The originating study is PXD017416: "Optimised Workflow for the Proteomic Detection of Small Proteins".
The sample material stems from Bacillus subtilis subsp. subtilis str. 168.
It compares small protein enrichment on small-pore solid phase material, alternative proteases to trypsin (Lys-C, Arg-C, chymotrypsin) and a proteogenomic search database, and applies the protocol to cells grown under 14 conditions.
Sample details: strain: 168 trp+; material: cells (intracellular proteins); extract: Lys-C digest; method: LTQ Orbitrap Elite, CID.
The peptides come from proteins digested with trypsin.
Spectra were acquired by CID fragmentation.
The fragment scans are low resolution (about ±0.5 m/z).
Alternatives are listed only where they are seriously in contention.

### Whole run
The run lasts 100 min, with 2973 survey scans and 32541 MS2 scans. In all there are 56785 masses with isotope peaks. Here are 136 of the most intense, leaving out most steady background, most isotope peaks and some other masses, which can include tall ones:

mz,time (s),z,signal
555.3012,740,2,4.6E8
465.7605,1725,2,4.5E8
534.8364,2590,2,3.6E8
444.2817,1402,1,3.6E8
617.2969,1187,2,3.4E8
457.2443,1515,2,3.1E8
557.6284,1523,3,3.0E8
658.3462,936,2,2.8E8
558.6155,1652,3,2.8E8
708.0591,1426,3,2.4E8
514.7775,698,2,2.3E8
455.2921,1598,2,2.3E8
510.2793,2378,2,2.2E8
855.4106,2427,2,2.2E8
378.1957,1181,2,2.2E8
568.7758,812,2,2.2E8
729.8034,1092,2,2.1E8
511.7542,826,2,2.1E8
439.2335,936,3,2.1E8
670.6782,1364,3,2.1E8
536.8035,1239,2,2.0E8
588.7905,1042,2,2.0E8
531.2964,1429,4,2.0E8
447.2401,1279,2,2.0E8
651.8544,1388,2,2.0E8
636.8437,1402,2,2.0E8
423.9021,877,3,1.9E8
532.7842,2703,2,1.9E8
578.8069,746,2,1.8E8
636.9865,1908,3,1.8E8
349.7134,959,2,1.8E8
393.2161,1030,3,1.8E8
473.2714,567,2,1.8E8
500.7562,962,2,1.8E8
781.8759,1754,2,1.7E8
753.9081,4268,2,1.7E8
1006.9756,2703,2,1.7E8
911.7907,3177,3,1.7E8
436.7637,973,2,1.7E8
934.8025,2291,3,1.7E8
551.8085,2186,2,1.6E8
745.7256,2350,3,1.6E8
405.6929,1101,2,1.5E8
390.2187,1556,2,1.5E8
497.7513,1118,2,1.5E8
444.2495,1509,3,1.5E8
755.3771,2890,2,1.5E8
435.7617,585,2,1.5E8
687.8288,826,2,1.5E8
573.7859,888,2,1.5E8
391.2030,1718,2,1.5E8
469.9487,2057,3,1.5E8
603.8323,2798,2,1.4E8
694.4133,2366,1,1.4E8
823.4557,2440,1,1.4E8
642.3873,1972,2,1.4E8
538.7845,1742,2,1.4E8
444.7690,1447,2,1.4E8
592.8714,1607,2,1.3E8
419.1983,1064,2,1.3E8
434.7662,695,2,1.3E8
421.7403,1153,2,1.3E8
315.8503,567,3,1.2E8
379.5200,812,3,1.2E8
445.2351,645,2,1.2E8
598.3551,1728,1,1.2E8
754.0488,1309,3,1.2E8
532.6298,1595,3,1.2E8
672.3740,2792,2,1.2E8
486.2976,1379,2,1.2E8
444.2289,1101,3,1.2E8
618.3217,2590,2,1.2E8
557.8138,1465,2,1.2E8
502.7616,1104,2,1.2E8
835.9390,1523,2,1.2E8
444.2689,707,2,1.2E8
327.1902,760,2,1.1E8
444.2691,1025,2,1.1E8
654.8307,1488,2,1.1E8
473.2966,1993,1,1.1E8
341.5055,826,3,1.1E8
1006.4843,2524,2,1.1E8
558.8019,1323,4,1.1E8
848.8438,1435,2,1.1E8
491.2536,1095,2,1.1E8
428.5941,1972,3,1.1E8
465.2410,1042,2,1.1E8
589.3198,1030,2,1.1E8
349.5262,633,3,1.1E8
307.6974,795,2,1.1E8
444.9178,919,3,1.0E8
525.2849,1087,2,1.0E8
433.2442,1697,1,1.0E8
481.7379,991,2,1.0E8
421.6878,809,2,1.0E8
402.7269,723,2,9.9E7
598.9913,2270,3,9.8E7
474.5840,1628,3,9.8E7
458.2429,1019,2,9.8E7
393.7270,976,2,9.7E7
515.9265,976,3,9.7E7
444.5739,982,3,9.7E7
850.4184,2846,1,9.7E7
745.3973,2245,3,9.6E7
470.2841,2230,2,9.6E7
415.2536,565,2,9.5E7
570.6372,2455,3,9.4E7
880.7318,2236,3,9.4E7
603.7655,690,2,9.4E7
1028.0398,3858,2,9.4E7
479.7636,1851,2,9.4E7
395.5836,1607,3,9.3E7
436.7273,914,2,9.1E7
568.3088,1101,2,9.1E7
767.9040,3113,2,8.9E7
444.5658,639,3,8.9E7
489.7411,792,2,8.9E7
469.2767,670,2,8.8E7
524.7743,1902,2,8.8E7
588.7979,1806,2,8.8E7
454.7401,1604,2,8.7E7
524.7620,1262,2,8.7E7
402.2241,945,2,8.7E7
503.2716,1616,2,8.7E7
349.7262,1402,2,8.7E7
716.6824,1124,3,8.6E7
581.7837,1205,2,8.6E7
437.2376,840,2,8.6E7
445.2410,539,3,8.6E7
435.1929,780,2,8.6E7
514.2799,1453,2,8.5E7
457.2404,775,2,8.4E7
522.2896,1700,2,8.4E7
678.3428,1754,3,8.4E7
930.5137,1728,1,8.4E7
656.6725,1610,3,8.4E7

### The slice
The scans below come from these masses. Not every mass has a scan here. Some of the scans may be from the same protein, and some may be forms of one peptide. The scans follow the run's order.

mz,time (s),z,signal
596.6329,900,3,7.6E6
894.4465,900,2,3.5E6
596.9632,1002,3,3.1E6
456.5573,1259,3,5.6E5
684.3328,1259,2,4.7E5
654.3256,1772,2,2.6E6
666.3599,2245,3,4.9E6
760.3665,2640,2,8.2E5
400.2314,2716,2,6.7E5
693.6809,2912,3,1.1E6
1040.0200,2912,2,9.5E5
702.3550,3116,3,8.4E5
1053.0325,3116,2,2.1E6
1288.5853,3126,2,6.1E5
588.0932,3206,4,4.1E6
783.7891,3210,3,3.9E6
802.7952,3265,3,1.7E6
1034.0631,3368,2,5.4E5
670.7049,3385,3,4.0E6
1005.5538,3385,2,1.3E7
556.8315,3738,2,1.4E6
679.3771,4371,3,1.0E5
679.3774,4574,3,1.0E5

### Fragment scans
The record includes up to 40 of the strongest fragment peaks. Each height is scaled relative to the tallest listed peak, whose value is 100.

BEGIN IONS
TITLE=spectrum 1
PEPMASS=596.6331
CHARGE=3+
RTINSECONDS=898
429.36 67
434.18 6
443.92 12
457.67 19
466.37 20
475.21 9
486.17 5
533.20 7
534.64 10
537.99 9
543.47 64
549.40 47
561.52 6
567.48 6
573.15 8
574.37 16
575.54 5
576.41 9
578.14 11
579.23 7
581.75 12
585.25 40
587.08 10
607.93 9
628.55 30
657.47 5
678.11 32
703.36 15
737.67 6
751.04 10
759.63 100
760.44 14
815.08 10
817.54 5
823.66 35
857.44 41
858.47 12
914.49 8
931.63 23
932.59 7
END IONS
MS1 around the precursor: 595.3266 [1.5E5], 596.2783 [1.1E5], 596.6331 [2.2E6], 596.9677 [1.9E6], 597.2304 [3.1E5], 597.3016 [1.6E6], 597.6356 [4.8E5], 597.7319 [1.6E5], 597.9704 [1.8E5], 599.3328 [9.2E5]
Proposed peptides:
* AAQYVRQNPGEVC[+57.0215]PAK | 0.99
What each peak is: [(429.36, "y8++"), (434.18, "b4"), (466.37, "b8++"), (475.21, "y4"), (486.17, "y9++"), (533.20, "b5"), (543.47, "b10++"), (549.40, "y14+++"), (574.37, "y5"), (575.54, "y5 13C"), (607.93, "b11++"), (628.55, "y11++"), (657.47, "b12++"), (678.11, "y12++"), (703.36, "y6"), (737.67, "b13++"), (759.63, "y13++"), (760.44, "y7"), (817.54, "b7"), (823.66, "y14++"), (857.44, "y8"), (858.47, "y8 13C"), (914.49, "b8-NH3"), (931.63, "b8"), (932.59, "b8 13C")]

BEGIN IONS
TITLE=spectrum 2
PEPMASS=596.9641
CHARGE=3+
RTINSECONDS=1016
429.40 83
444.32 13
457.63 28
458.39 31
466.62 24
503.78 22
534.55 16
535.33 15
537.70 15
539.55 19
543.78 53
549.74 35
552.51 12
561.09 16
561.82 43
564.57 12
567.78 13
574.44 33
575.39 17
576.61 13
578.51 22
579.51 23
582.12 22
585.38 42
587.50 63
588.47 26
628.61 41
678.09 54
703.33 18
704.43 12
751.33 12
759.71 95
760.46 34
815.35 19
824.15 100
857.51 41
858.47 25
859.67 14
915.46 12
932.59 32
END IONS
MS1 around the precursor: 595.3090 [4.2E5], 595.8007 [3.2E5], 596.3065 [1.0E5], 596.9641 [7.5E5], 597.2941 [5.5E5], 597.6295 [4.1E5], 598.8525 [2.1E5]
Proposed peptides:
* AAQYVRQN[+0.9840]PGEVC[+57.0215]PAK | 0.40
* AAQYVRQ[+0.9840]NPGEVC[+57.0215]PAK | 0.35
* AAQ[+0.9840]YVRQNPGEVC[+57.0215]PAK | 0.20
What each peak is, taking the likeliest candidate: [(429.40, "y8++"), (543.78, "b10++"), (549.74, "y14+++"), (574.44, "y5"), (703.33, "y6"), (759.71, "y13++"), (760.46, "y7"), (824.15, "y14++"), (857.51, "y8"), (858.47, "y8 13C"), (932.59, "b8")]

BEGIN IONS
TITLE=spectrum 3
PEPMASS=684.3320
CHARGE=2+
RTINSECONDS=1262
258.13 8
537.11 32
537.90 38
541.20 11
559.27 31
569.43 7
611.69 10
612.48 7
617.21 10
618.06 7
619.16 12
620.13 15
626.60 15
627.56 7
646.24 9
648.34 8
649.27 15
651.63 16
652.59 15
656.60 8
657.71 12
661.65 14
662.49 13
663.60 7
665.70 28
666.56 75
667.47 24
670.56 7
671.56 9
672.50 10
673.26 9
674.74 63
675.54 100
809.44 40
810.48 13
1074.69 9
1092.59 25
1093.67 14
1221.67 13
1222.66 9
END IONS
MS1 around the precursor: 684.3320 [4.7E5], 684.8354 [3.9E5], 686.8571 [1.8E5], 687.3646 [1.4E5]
Proposed peptides:
* ENVRFYPGEEK | 0.99
What each peak is: [(258.13, "y2-H2O"), (559.27, "y5"), (620.13, "y10++"), (646.24, "b5"), (675.54, "prec-H2O++"), (809.44, "b6"), (810.48, "b6 13C"), (1074.69, "b9-H2O"), (1092.59, "b9"), (1093.67, "b9 13C"), (1221.67, "b10"), (1222.66, "b10 13C")]

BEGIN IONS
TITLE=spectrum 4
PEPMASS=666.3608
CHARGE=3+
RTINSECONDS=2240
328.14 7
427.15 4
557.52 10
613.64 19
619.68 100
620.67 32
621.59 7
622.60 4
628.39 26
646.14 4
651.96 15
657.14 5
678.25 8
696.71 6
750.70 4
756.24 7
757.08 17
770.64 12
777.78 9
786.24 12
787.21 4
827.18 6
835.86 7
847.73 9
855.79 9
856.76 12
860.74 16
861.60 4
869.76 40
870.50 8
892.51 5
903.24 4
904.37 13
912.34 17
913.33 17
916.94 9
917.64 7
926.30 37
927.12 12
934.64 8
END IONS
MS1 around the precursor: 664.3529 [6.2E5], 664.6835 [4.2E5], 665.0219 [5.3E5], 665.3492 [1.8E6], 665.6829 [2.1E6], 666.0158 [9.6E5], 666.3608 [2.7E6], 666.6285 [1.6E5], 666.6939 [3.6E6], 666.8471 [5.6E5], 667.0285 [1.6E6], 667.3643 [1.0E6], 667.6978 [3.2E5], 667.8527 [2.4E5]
Proposed peptides:
* [+26.0157]-DGEVTDDTRIRAALPTIK | 0.35
* anything else | 0.65
What each peak is: [(328.14, "b3"), (427.15, "b4"), (557.52, "y15+++"), (619.68, "y17+++"), (770.64, "b14++"), (786.24, "y14++"), (869.76, "b16++ or y8"), (916.94, "b17-H2O++"), (926.30, "b17++")]

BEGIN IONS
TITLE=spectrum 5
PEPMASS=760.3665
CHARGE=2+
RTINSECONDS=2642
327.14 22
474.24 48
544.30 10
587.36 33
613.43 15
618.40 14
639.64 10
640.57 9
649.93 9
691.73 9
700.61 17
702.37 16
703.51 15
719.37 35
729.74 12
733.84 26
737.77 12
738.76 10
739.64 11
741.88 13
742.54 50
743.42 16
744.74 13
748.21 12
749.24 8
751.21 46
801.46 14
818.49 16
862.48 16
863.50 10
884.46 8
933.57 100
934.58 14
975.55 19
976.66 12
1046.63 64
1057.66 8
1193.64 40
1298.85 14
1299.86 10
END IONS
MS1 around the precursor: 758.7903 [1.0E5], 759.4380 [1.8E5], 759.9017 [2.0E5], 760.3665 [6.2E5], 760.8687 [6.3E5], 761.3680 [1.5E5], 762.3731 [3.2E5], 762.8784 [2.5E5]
Proposed peptides:
* [+26.0157]-NGEFIDVTNEDLK | 0.85
* anything else | 0.15
What each peak is: [(327.14, "b3"), (474.24, "b4"), (587.36, "b5"), (618.40, "y5"), (702.37, "b6"), (719.37, "y6"), (751.21, "prec-H2O++"), (801.46, "b7"), (818.49, "y7"), (884.46, "b8-H2O"), (933.57, "y8"), (934.58, "y8 13C"), (1046.63, "y9"), (1193.64, "y10")]

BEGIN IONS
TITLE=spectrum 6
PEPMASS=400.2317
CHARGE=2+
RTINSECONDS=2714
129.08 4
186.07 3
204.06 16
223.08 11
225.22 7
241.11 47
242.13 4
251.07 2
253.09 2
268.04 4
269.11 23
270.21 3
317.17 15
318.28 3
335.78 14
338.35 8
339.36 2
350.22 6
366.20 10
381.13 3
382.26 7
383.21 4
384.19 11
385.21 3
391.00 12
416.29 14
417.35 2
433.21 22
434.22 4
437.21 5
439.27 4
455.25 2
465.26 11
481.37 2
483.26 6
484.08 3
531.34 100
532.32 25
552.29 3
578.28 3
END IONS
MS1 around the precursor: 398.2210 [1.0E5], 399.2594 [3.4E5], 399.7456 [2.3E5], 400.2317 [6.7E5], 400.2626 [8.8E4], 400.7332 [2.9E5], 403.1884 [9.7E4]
Proposed peptides:
* [+26.0157]-ELDVLGK | 0.60
* anything else | 0.40
What each peak is: [(129.08, "y1-H2O"), (204.06, "y2"), (241.11, "a2"), (251.07, "b2-H2O"), (269.11, "b2"), (317.17, "y3"), (366.20, "b3-H2O"), (384.19, "b3"), (385.21, "b3 13C"), (416.29, "y4"), (417.35, "y4 13C"), (455.25, "a4"), (465.26, "b4-H2O"), (483.26, "b4"), (531.34, "y5"), (532.32, "y5 13C"), (578.28, "b5-H2O")]

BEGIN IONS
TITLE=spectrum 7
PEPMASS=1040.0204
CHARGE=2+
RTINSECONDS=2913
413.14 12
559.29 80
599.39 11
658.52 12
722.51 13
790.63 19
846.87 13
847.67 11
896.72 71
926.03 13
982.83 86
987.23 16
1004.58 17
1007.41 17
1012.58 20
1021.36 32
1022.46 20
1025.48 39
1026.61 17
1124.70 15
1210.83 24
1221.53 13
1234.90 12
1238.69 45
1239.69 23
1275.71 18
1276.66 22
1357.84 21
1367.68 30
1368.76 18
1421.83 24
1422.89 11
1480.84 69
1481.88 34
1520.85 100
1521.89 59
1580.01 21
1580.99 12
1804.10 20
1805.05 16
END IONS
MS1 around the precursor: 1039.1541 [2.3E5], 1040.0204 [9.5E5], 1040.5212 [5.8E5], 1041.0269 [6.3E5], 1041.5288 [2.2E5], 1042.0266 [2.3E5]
Relative to scan 3, the neutral mass is about 711.38 Da heavier. Shared peaks include that scan's y5. Moved by the same mass: that scan's b5 to 1357.84 (b12 here), b6 to 1520.85 (b13 here), b9 to 1804.10 (b16 here).
Proposed peptides:
* DGDVLVLENVRFYPGEEK | 0.99
What each peak is: [(559.29, "y5"), (599.39, "b6"), (722.51, "y6"), (790.63, "y13++"), (896.72, "y15++"), (982.83, "y17++"), (1025.48, "y8"), (1026.61, "y8 13C"), (1124.70, "y9"), (1210.83, "b11"), (1221.53, "y10-NH3"), (1238.69, "y10"), (1239.69, "y10 13C"), (1357.84, "b12"), (1367.68, "y11"), (1368.76, "y11 13C"), (1480.84, "y12"), (1481.88, "y12 13C"), (1520.85, "b13"), (1521.89, "b13 13C"), (1580.01, "y13"), (1580.99, "y13 13C"), (1804.10, "b16"), (1805.05, "b16 13C")]

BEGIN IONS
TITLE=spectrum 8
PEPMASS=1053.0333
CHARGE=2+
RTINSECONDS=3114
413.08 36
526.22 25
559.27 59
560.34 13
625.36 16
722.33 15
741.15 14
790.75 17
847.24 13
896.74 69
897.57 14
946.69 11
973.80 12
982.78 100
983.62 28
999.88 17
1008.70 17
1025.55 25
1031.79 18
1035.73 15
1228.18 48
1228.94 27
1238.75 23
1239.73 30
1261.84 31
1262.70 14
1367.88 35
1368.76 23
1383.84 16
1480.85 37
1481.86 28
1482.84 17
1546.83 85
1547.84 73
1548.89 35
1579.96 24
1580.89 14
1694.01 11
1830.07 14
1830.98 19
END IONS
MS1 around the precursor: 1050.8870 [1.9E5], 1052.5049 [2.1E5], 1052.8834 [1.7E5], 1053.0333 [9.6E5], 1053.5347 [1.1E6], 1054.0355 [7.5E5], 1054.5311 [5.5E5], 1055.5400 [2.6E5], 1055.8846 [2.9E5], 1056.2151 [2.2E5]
Against scan 7, this peptide measures about 26.03 Da heavier. Recurring here: scan 7's y8, y10, y11, y12, y13, y13++, y15++ and y17++. Moved by the same mass: scan 7's b6 to 625.36, b12 to 1383.84, b13 to 1546.83, b16 to 1830.07.
Proposed peptides:
* [+26.0157]-DGDVLVLENVRFYPGEEK | 0.90
What each peak is: [(413.08, "b4"), (526.22, "b5"), (559.27, "y5"), (560.34, "y5 13C"), (625.36, "b6"), (722.33, "y6"), (741.15, "y12++"), (790.75, "y13++"), (847.24, "y14++"), (896.74, "y15++"), (973.80, "y17-H2O++"), (982.78, "y17++"), (1025.55, "y8"), (1238.75, "y10"), (1367.88, "y11"), (1368.76, "y11 13C"), (1383.84, "b12"), (1480.85, "y12"), (1481.86, "y12 13C"), (1546.83, "b13"), (1547.84, "b13 13C"), (1579.96, "y13"), (1580.89, "y13 13C"), (1830.07, "b16"), (1830.98, "b16 13C")]

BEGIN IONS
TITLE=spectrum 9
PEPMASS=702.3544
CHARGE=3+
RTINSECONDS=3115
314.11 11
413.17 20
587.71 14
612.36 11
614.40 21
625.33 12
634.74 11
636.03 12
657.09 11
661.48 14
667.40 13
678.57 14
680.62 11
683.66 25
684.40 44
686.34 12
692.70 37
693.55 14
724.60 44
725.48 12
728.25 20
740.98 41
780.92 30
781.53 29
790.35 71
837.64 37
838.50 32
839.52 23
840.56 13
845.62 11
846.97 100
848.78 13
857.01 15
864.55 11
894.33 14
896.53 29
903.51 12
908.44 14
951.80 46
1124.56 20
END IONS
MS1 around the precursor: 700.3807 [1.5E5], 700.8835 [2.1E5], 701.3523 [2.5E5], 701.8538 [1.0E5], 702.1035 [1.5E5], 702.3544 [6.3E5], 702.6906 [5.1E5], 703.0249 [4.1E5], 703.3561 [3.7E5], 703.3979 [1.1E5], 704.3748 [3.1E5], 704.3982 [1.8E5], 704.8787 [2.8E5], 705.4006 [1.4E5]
Proposed peptides:
* [+26.0157]-DGDVLVLENVRFYPGEEK | 0.30
* anything else | 0.70
What each peak is: [(314.11, "b3"), (413.17, "b4"), (625.33, "b6"), (684.40, "y11++"), (692.70, "b12++"), (740.98, "y12++"), (781.53, "y13-H2O++"), (790.35, "y13++"), (846.97, "y14++"), (896.53, "y15++"), (1124.56, "y9")]

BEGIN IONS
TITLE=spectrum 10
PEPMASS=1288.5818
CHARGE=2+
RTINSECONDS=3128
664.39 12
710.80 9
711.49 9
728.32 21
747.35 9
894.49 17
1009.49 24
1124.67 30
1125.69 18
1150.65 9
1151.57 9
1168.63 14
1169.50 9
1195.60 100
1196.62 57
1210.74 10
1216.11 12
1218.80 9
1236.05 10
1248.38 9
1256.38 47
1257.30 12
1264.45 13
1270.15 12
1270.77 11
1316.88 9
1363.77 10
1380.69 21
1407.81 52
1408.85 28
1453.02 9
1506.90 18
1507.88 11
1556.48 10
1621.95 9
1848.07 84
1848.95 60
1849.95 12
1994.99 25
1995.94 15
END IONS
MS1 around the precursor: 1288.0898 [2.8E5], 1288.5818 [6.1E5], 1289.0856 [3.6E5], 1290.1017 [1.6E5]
Proposed peptides:
* GVNFYM[+15.9949]PEDVLVADDFSNDANVK picked at isotope +1 | 0.80
* anything else | 0.20
What each peak is: [(711.49, "b6-NH3"), (728.32, "b6"), (747.35, "y7"), (894.49, "y8"), (1009.49, "y9"), (1124.67, "y10"), (1125.69, "y10 13C"), (1150.65, "b10-H2O"), (1151.57, "b10-NH3"), (1168.63, "b10"), (1169.50, "b10 13C"), (1195.60, "y11"), (1196.62, "y11 13C"), (1363.77, "b12-NH3"), (1380.69, "b12"), (1407.81, "y13"), (1408.85, "y13 13C"), (1506.90, "y14"), (1507.88, "y14 13C"), (1621.95, "y15"), (1848.07, "y17"), (1848.95, "y17 13C"), (1994.99, "y18"), (1995.94, "y18 13C")]

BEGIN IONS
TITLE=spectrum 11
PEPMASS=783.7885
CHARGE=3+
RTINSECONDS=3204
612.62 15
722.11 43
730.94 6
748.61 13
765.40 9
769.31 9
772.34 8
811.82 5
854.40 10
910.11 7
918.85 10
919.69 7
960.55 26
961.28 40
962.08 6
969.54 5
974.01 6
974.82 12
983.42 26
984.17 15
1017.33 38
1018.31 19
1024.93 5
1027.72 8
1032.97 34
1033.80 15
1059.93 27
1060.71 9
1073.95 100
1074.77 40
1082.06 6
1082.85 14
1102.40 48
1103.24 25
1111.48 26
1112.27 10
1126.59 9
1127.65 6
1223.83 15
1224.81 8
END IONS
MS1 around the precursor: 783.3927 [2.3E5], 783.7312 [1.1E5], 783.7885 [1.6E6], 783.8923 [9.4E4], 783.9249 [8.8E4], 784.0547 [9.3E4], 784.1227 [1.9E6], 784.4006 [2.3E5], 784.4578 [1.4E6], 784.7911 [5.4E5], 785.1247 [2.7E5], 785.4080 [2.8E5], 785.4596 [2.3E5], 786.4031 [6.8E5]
Proposed peptides:
* GEVVEELRLTPVAARLGELLGK | 0.99
What each peak is: [(612.62, "y12++ or b11++"), (722.11, "y20+++"), (854.40, "y16++"), (918.85, "y17++"), (960.55, "b18++"), (974.01, "y18-H2O++"), (983.42, "y18++"), (1017.33, "b19++"), (1027.72, "y10"), (1032.97, "y19++"), (1073.95, "b20++"), (1082.06, "y20++"), (1102.40, "b21++"), (1126.59, "b10 or y11"), (1223.83, "y12 or b11")]

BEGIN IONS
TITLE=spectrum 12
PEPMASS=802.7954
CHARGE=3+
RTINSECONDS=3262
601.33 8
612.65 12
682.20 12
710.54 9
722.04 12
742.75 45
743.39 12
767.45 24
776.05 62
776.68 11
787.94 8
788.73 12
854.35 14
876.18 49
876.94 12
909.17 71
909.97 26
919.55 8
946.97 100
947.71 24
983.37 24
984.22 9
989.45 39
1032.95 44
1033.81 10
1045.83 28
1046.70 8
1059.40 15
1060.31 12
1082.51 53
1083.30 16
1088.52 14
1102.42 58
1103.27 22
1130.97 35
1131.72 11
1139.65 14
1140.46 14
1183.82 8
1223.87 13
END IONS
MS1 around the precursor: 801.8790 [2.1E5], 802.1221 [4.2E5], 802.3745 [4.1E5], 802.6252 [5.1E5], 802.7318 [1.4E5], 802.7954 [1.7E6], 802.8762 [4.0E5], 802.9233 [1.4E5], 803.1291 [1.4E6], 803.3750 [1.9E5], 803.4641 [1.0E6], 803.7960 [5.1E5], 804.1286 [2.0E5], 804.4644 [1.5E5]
Proposed peptides:
* [+57.0215]-GEVVEELRLTPVAARLGELLGK | 0.15
* GE[+57.0215]VVEELRLTPVAARLGELLGK | 0.15
* anything else | 0.70
What each peak is, taking the likeliest candidate: [(612.65, "y12++"), (722.04, "y20+++"), (854.35, "y16++"), (983.37, "y18++"), (989.45, "b18++"), (1032.95, "y19++"), (1045.83, "b19++"), (1082.51, "b9 or y20++"), (1102.42, "b20++"), (1130.97, "b21++"), (1183.82, "b10"), (1223.87, "y12")]

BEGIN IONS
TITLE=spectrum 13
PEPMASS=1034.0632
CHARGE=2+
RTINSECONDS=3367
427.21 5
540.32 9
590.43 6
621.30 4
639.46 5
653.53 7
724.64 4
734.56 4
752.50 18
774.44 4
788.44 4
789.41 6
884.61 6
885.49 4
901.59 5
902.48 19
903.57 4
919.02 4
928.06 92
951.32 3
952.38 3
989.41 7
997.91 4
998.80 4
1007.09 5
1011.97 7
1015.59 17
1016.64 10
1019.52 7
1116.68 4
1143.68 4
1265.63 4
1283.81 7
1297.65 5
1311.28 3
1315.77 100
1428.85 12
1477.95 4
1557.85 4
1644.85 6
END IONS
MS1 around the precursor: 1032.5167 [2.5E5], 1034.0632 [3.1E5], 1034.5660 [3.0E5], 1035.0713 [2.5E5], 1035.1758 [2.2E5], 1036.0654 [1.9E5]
Proposed peptides:
* IVPISEIPSDLEAID[+57.0215]IGTK | 0.70
* anything else | 0.30
What each peak is: [(590.43, "y5"), (621.30, "b6-H2O"), (639.46, "b6"), (724.64, "a7"), (734.56, "b7-H2O"), (752.50, "b7"), (774.44, "y7"), (903.57, "y8"), (919.02, "y17-H2O++"), (928.06, "y17++"), (1016.64, "y9"), (1297.65, "y12-H2O"), (1315.77, "y12"), (1428.85, "y13"), (1477.95, "b14"), (1557.85, "y14"), (1644.85, "y15")]

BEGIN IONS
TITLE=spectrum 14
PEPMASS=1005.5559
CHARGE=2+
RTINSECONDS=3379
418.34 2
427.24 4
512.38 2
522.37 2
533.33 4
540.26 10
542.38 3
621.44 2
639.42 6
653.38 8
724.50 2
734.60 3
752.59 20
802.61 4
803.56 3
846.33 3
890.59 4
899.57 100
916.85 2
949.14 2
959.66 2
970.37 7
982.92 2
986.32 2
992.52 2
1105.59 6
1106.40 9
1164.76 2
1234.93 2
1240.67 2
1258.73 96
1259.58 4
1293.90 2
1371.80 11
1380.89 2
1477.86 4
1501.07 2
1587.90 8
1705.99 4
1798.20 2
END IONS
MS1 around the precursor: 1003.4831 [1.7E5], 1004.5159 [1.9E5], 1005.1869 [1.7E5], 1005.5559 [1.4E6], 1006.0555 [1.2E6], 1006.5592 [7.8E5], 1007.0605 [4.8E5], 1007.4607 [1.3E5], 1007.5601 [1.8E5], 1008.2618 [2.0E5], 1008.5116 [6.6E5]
Proposed peptides:
* IVPISEIPSDLEAIDIGTK | 0.99
What each peak is: [(418.34, "y4"), (533.33, "y5"), (621.44, "b6-H2O"), (639.42, "b6"), (724.50, "a7"), (734.60, "b7-H2O"), (752.59, "b7"), (890.59, "y17-H2O++"), (899.57, "y17++"), (949.14, "y18++"), (959.66, "y9"), (1164.76, "b11"), (1240.67, "y12-H2O"), (1258.73, "y12"), (1259.58, "y12 13C"), (1371.80, "y13"), (1477.86, "b14"), (1587.90, "y15"), (1705.99, "b16")]

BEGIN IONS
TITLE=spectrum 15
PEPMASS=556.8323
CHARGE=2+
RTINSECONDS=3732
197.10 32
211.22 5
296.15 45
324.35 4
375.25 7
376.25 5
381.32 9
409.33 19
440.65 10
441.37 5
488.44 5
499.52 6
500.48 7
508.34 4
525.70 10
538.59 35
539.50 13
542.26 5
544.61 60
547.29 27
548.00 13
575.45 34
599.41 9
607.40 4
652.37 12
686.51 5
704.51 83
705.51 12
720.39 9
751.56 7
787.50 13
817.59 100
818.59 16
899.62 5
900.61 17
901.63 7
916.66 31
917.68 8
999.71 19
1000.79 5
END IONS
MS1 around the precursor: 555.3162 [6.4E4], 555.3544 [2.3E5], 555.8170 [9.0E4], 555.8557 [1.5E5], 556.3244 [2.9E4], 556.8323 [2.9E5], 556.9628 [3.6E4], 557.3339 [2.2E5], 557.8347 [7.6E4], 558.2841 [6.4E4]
Proposed peptides: none found

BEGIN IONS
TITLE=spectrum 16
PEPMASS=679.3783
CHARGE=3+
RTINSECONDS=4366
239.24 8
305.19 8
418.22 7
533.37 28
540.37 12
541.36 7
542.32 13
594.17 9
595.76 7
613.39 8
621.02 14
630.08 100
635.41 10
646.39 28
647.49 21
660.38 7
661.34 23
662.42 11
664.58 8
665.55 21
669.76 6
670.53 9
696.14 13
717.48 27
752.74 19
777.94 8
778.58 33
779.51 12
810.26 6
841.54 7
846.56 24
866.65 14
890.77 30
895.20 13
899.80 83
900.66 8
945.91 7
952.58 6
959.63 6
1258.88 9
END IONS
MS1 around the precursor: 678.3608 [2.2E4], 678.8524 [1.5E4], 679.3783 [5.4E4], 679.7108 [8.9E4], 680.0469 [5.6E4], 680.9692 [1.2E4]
Compared with scan 14, this peptide measures about 26.02 Da heavier. Recurring here: that scan's y4, y5, y9, y12 and y17++. Moved by the same mass: scan 14's b6 to 665.55, b7 to 778.58.
Proposed peptides:
* [+26.0157]-IVPISEIPSDLEAIDIGTK | 0.75
* anything else | 0.25
What each peak is: [(239.24, "b2"), (305.19, "y3"), (418.22, "y4"), (533.37, "y5"), (621.02, "y12-H2O++"), (630.08, "y12++"), (646.39, "y6"), (660.38, "b12++"), (665.55, "b6"), (696.14, "b13++"), (717.48, "y7"), (752.74, "b14++"), (778.58, "b7"), (779.51, "b7 13C"), (810.26, "b15++"), (846.56, "y8"), (866.65, "b16++"), (890.77, "y17-H2O++"), (895.20, "b17++"), (899.80, "y17++"), (945.91, "b18++"), (959.63, "y9"), (1258.88, "y12")]

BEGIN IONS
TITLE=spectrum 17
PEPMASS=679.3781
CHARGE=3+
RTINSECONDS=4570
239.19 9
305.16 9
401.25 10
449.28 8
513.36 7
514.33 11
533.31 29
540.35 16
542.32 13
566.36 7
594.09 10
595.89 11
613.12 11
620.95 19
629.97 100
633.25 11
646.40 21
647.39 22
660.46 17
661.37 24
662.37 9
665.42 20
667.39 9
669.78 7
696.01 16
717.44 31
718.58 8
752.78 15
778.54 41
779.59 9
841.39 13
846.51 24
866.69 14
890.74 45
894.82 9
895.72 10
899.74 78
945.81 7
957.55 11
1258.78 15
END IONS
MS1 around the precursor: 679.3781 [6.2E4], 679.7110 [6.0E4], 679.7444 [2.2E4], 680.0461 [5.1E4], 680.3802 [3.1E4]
Compared with scan 14, the neutral mass is about 26.02 Da heavier. Recurring here: that scan's y5, y12 and y17++. Shifted by that mass: that scan's b6 to 665.42, b7 to 778.54.
Proposed peptides:
* [+26.0157]-IVPISEIPSDLEAIDIGTK | 0.80
* anything else | 0.20
What each peak is: [(239.19, "b2"), (305.16, "y3"), (401.25, "y4-NH3"), (449.28, "b4"), (533.31, "y5"), (595.89, "b11++"), (620.95, "y12-H2O++"), (629.97, "y12++"), (646.40, "y6"), (647.39, "b6-H2O"), (660.46, "b12++"), (665.42, "b6"), (696.01, "b13++"), (717.44, "y7"), (718.58, "y7 13C"), (752.78, "b14++"), (778.54, "b7"), (779.59, "b7 13C"), (846.51, "y8"), (866.69, "b16++"), (890.74, "y17-H2O++"), (894.82, "b17++"), (899.74, "y17++"), (945.81, "b18++"), (1258.78, "y12")]

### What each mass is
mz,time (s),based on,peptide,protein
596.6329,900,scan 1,AAQYVRQNPGEVC[+57.0215]PAK,ahpC
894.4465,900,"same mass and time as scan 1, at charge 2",AAQYVRQNPGEVC[+57.0215]PAK,ahpC
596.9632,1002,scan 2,AAQYVRQN[+0.9840]PGEVC[+57.0215]PAK (site uncertain),ahpC
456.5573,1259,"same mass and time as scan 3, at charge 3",ENVRFYPGEEK,pgk
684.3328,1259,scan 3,ENVRFYPGEEK,pgk
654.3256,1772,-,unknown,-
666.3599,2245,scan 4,[+26.0157]-DGEVTDDTRIRAALPTIK (only a guess),"pgk, if the peptide is right"
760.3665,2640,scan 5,[+26.0157]-NGEFIDVTNEDLK,ahpC
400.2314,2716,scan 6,[+26.0157]-ELDVLGK (uncertain),"pgk, if the peptide is right"
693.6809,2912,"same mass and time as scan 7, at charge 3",DGDVLVLENVRFYPGEEK,pgk
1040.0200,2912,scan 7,DGDVLVLENVRFYPGEEK,pgk
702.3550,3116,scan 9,[+26.0157]-DGDVLVLENVRFYPGEEK (only a guess),"pgk, if the peptide is right"
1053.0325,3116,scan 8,[+26.0157]-DGDVLVLENVRFYPGEEK,pgk
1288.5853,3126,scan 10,GVNFYM[+15.9949]PEDVLVADDFSNDANVK picked at isotope +1 (uncertain),"pgk, if the peptide is right"
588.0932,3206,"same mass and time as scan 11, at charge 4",GEVVEELRLTPVAARLGELLGK,pgk
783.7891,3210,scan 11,GEVVEELRLTPVAARLGELLGK,pgk
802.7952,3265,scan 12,[+57.0215]-GEVVEELRLTPVAARLGELLGK (only a guess),"pgk, if the peptide is right"
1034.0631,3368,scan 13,IVPISEIPSDLEAID[+57.0215]IGTK (uncertain),"pgk, if the peptide is right"
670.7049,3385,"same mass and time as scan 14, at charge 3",IVPISEIPSDLEAIDIGTK,pgk
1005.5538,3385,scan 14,IVPISEIPSDLEAIDIGTK,pgk
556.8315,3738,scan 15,unknown,-
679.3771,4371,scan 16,[+26.0157]-IVPISEIPSDLEAIDIGTK (uncertain),"pgk, if the peptide is right"
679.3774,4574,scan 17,[+26.0157]-IVPISEIPSDLEAIDIGTK (uncertain),"pgk, if the peptide is right"

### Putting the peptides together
- Scans 1, 2 and 5: 2 peptides of Alkyl hydroperoxide reductase C (ahpC, P80239). These scans cover residues 18-30 and 154-169 of its 187 residues.
- Scans 3, 7, 8, 11 and 14: 4 peptides of Phosphoglycerate kinase (pgk, P40924). These scans cover residues 65-86, 108-125 and 280-298 of its 394 residues. Scans 4, 6, 9, 10, 12, 13, 16 and 17 may belong here too.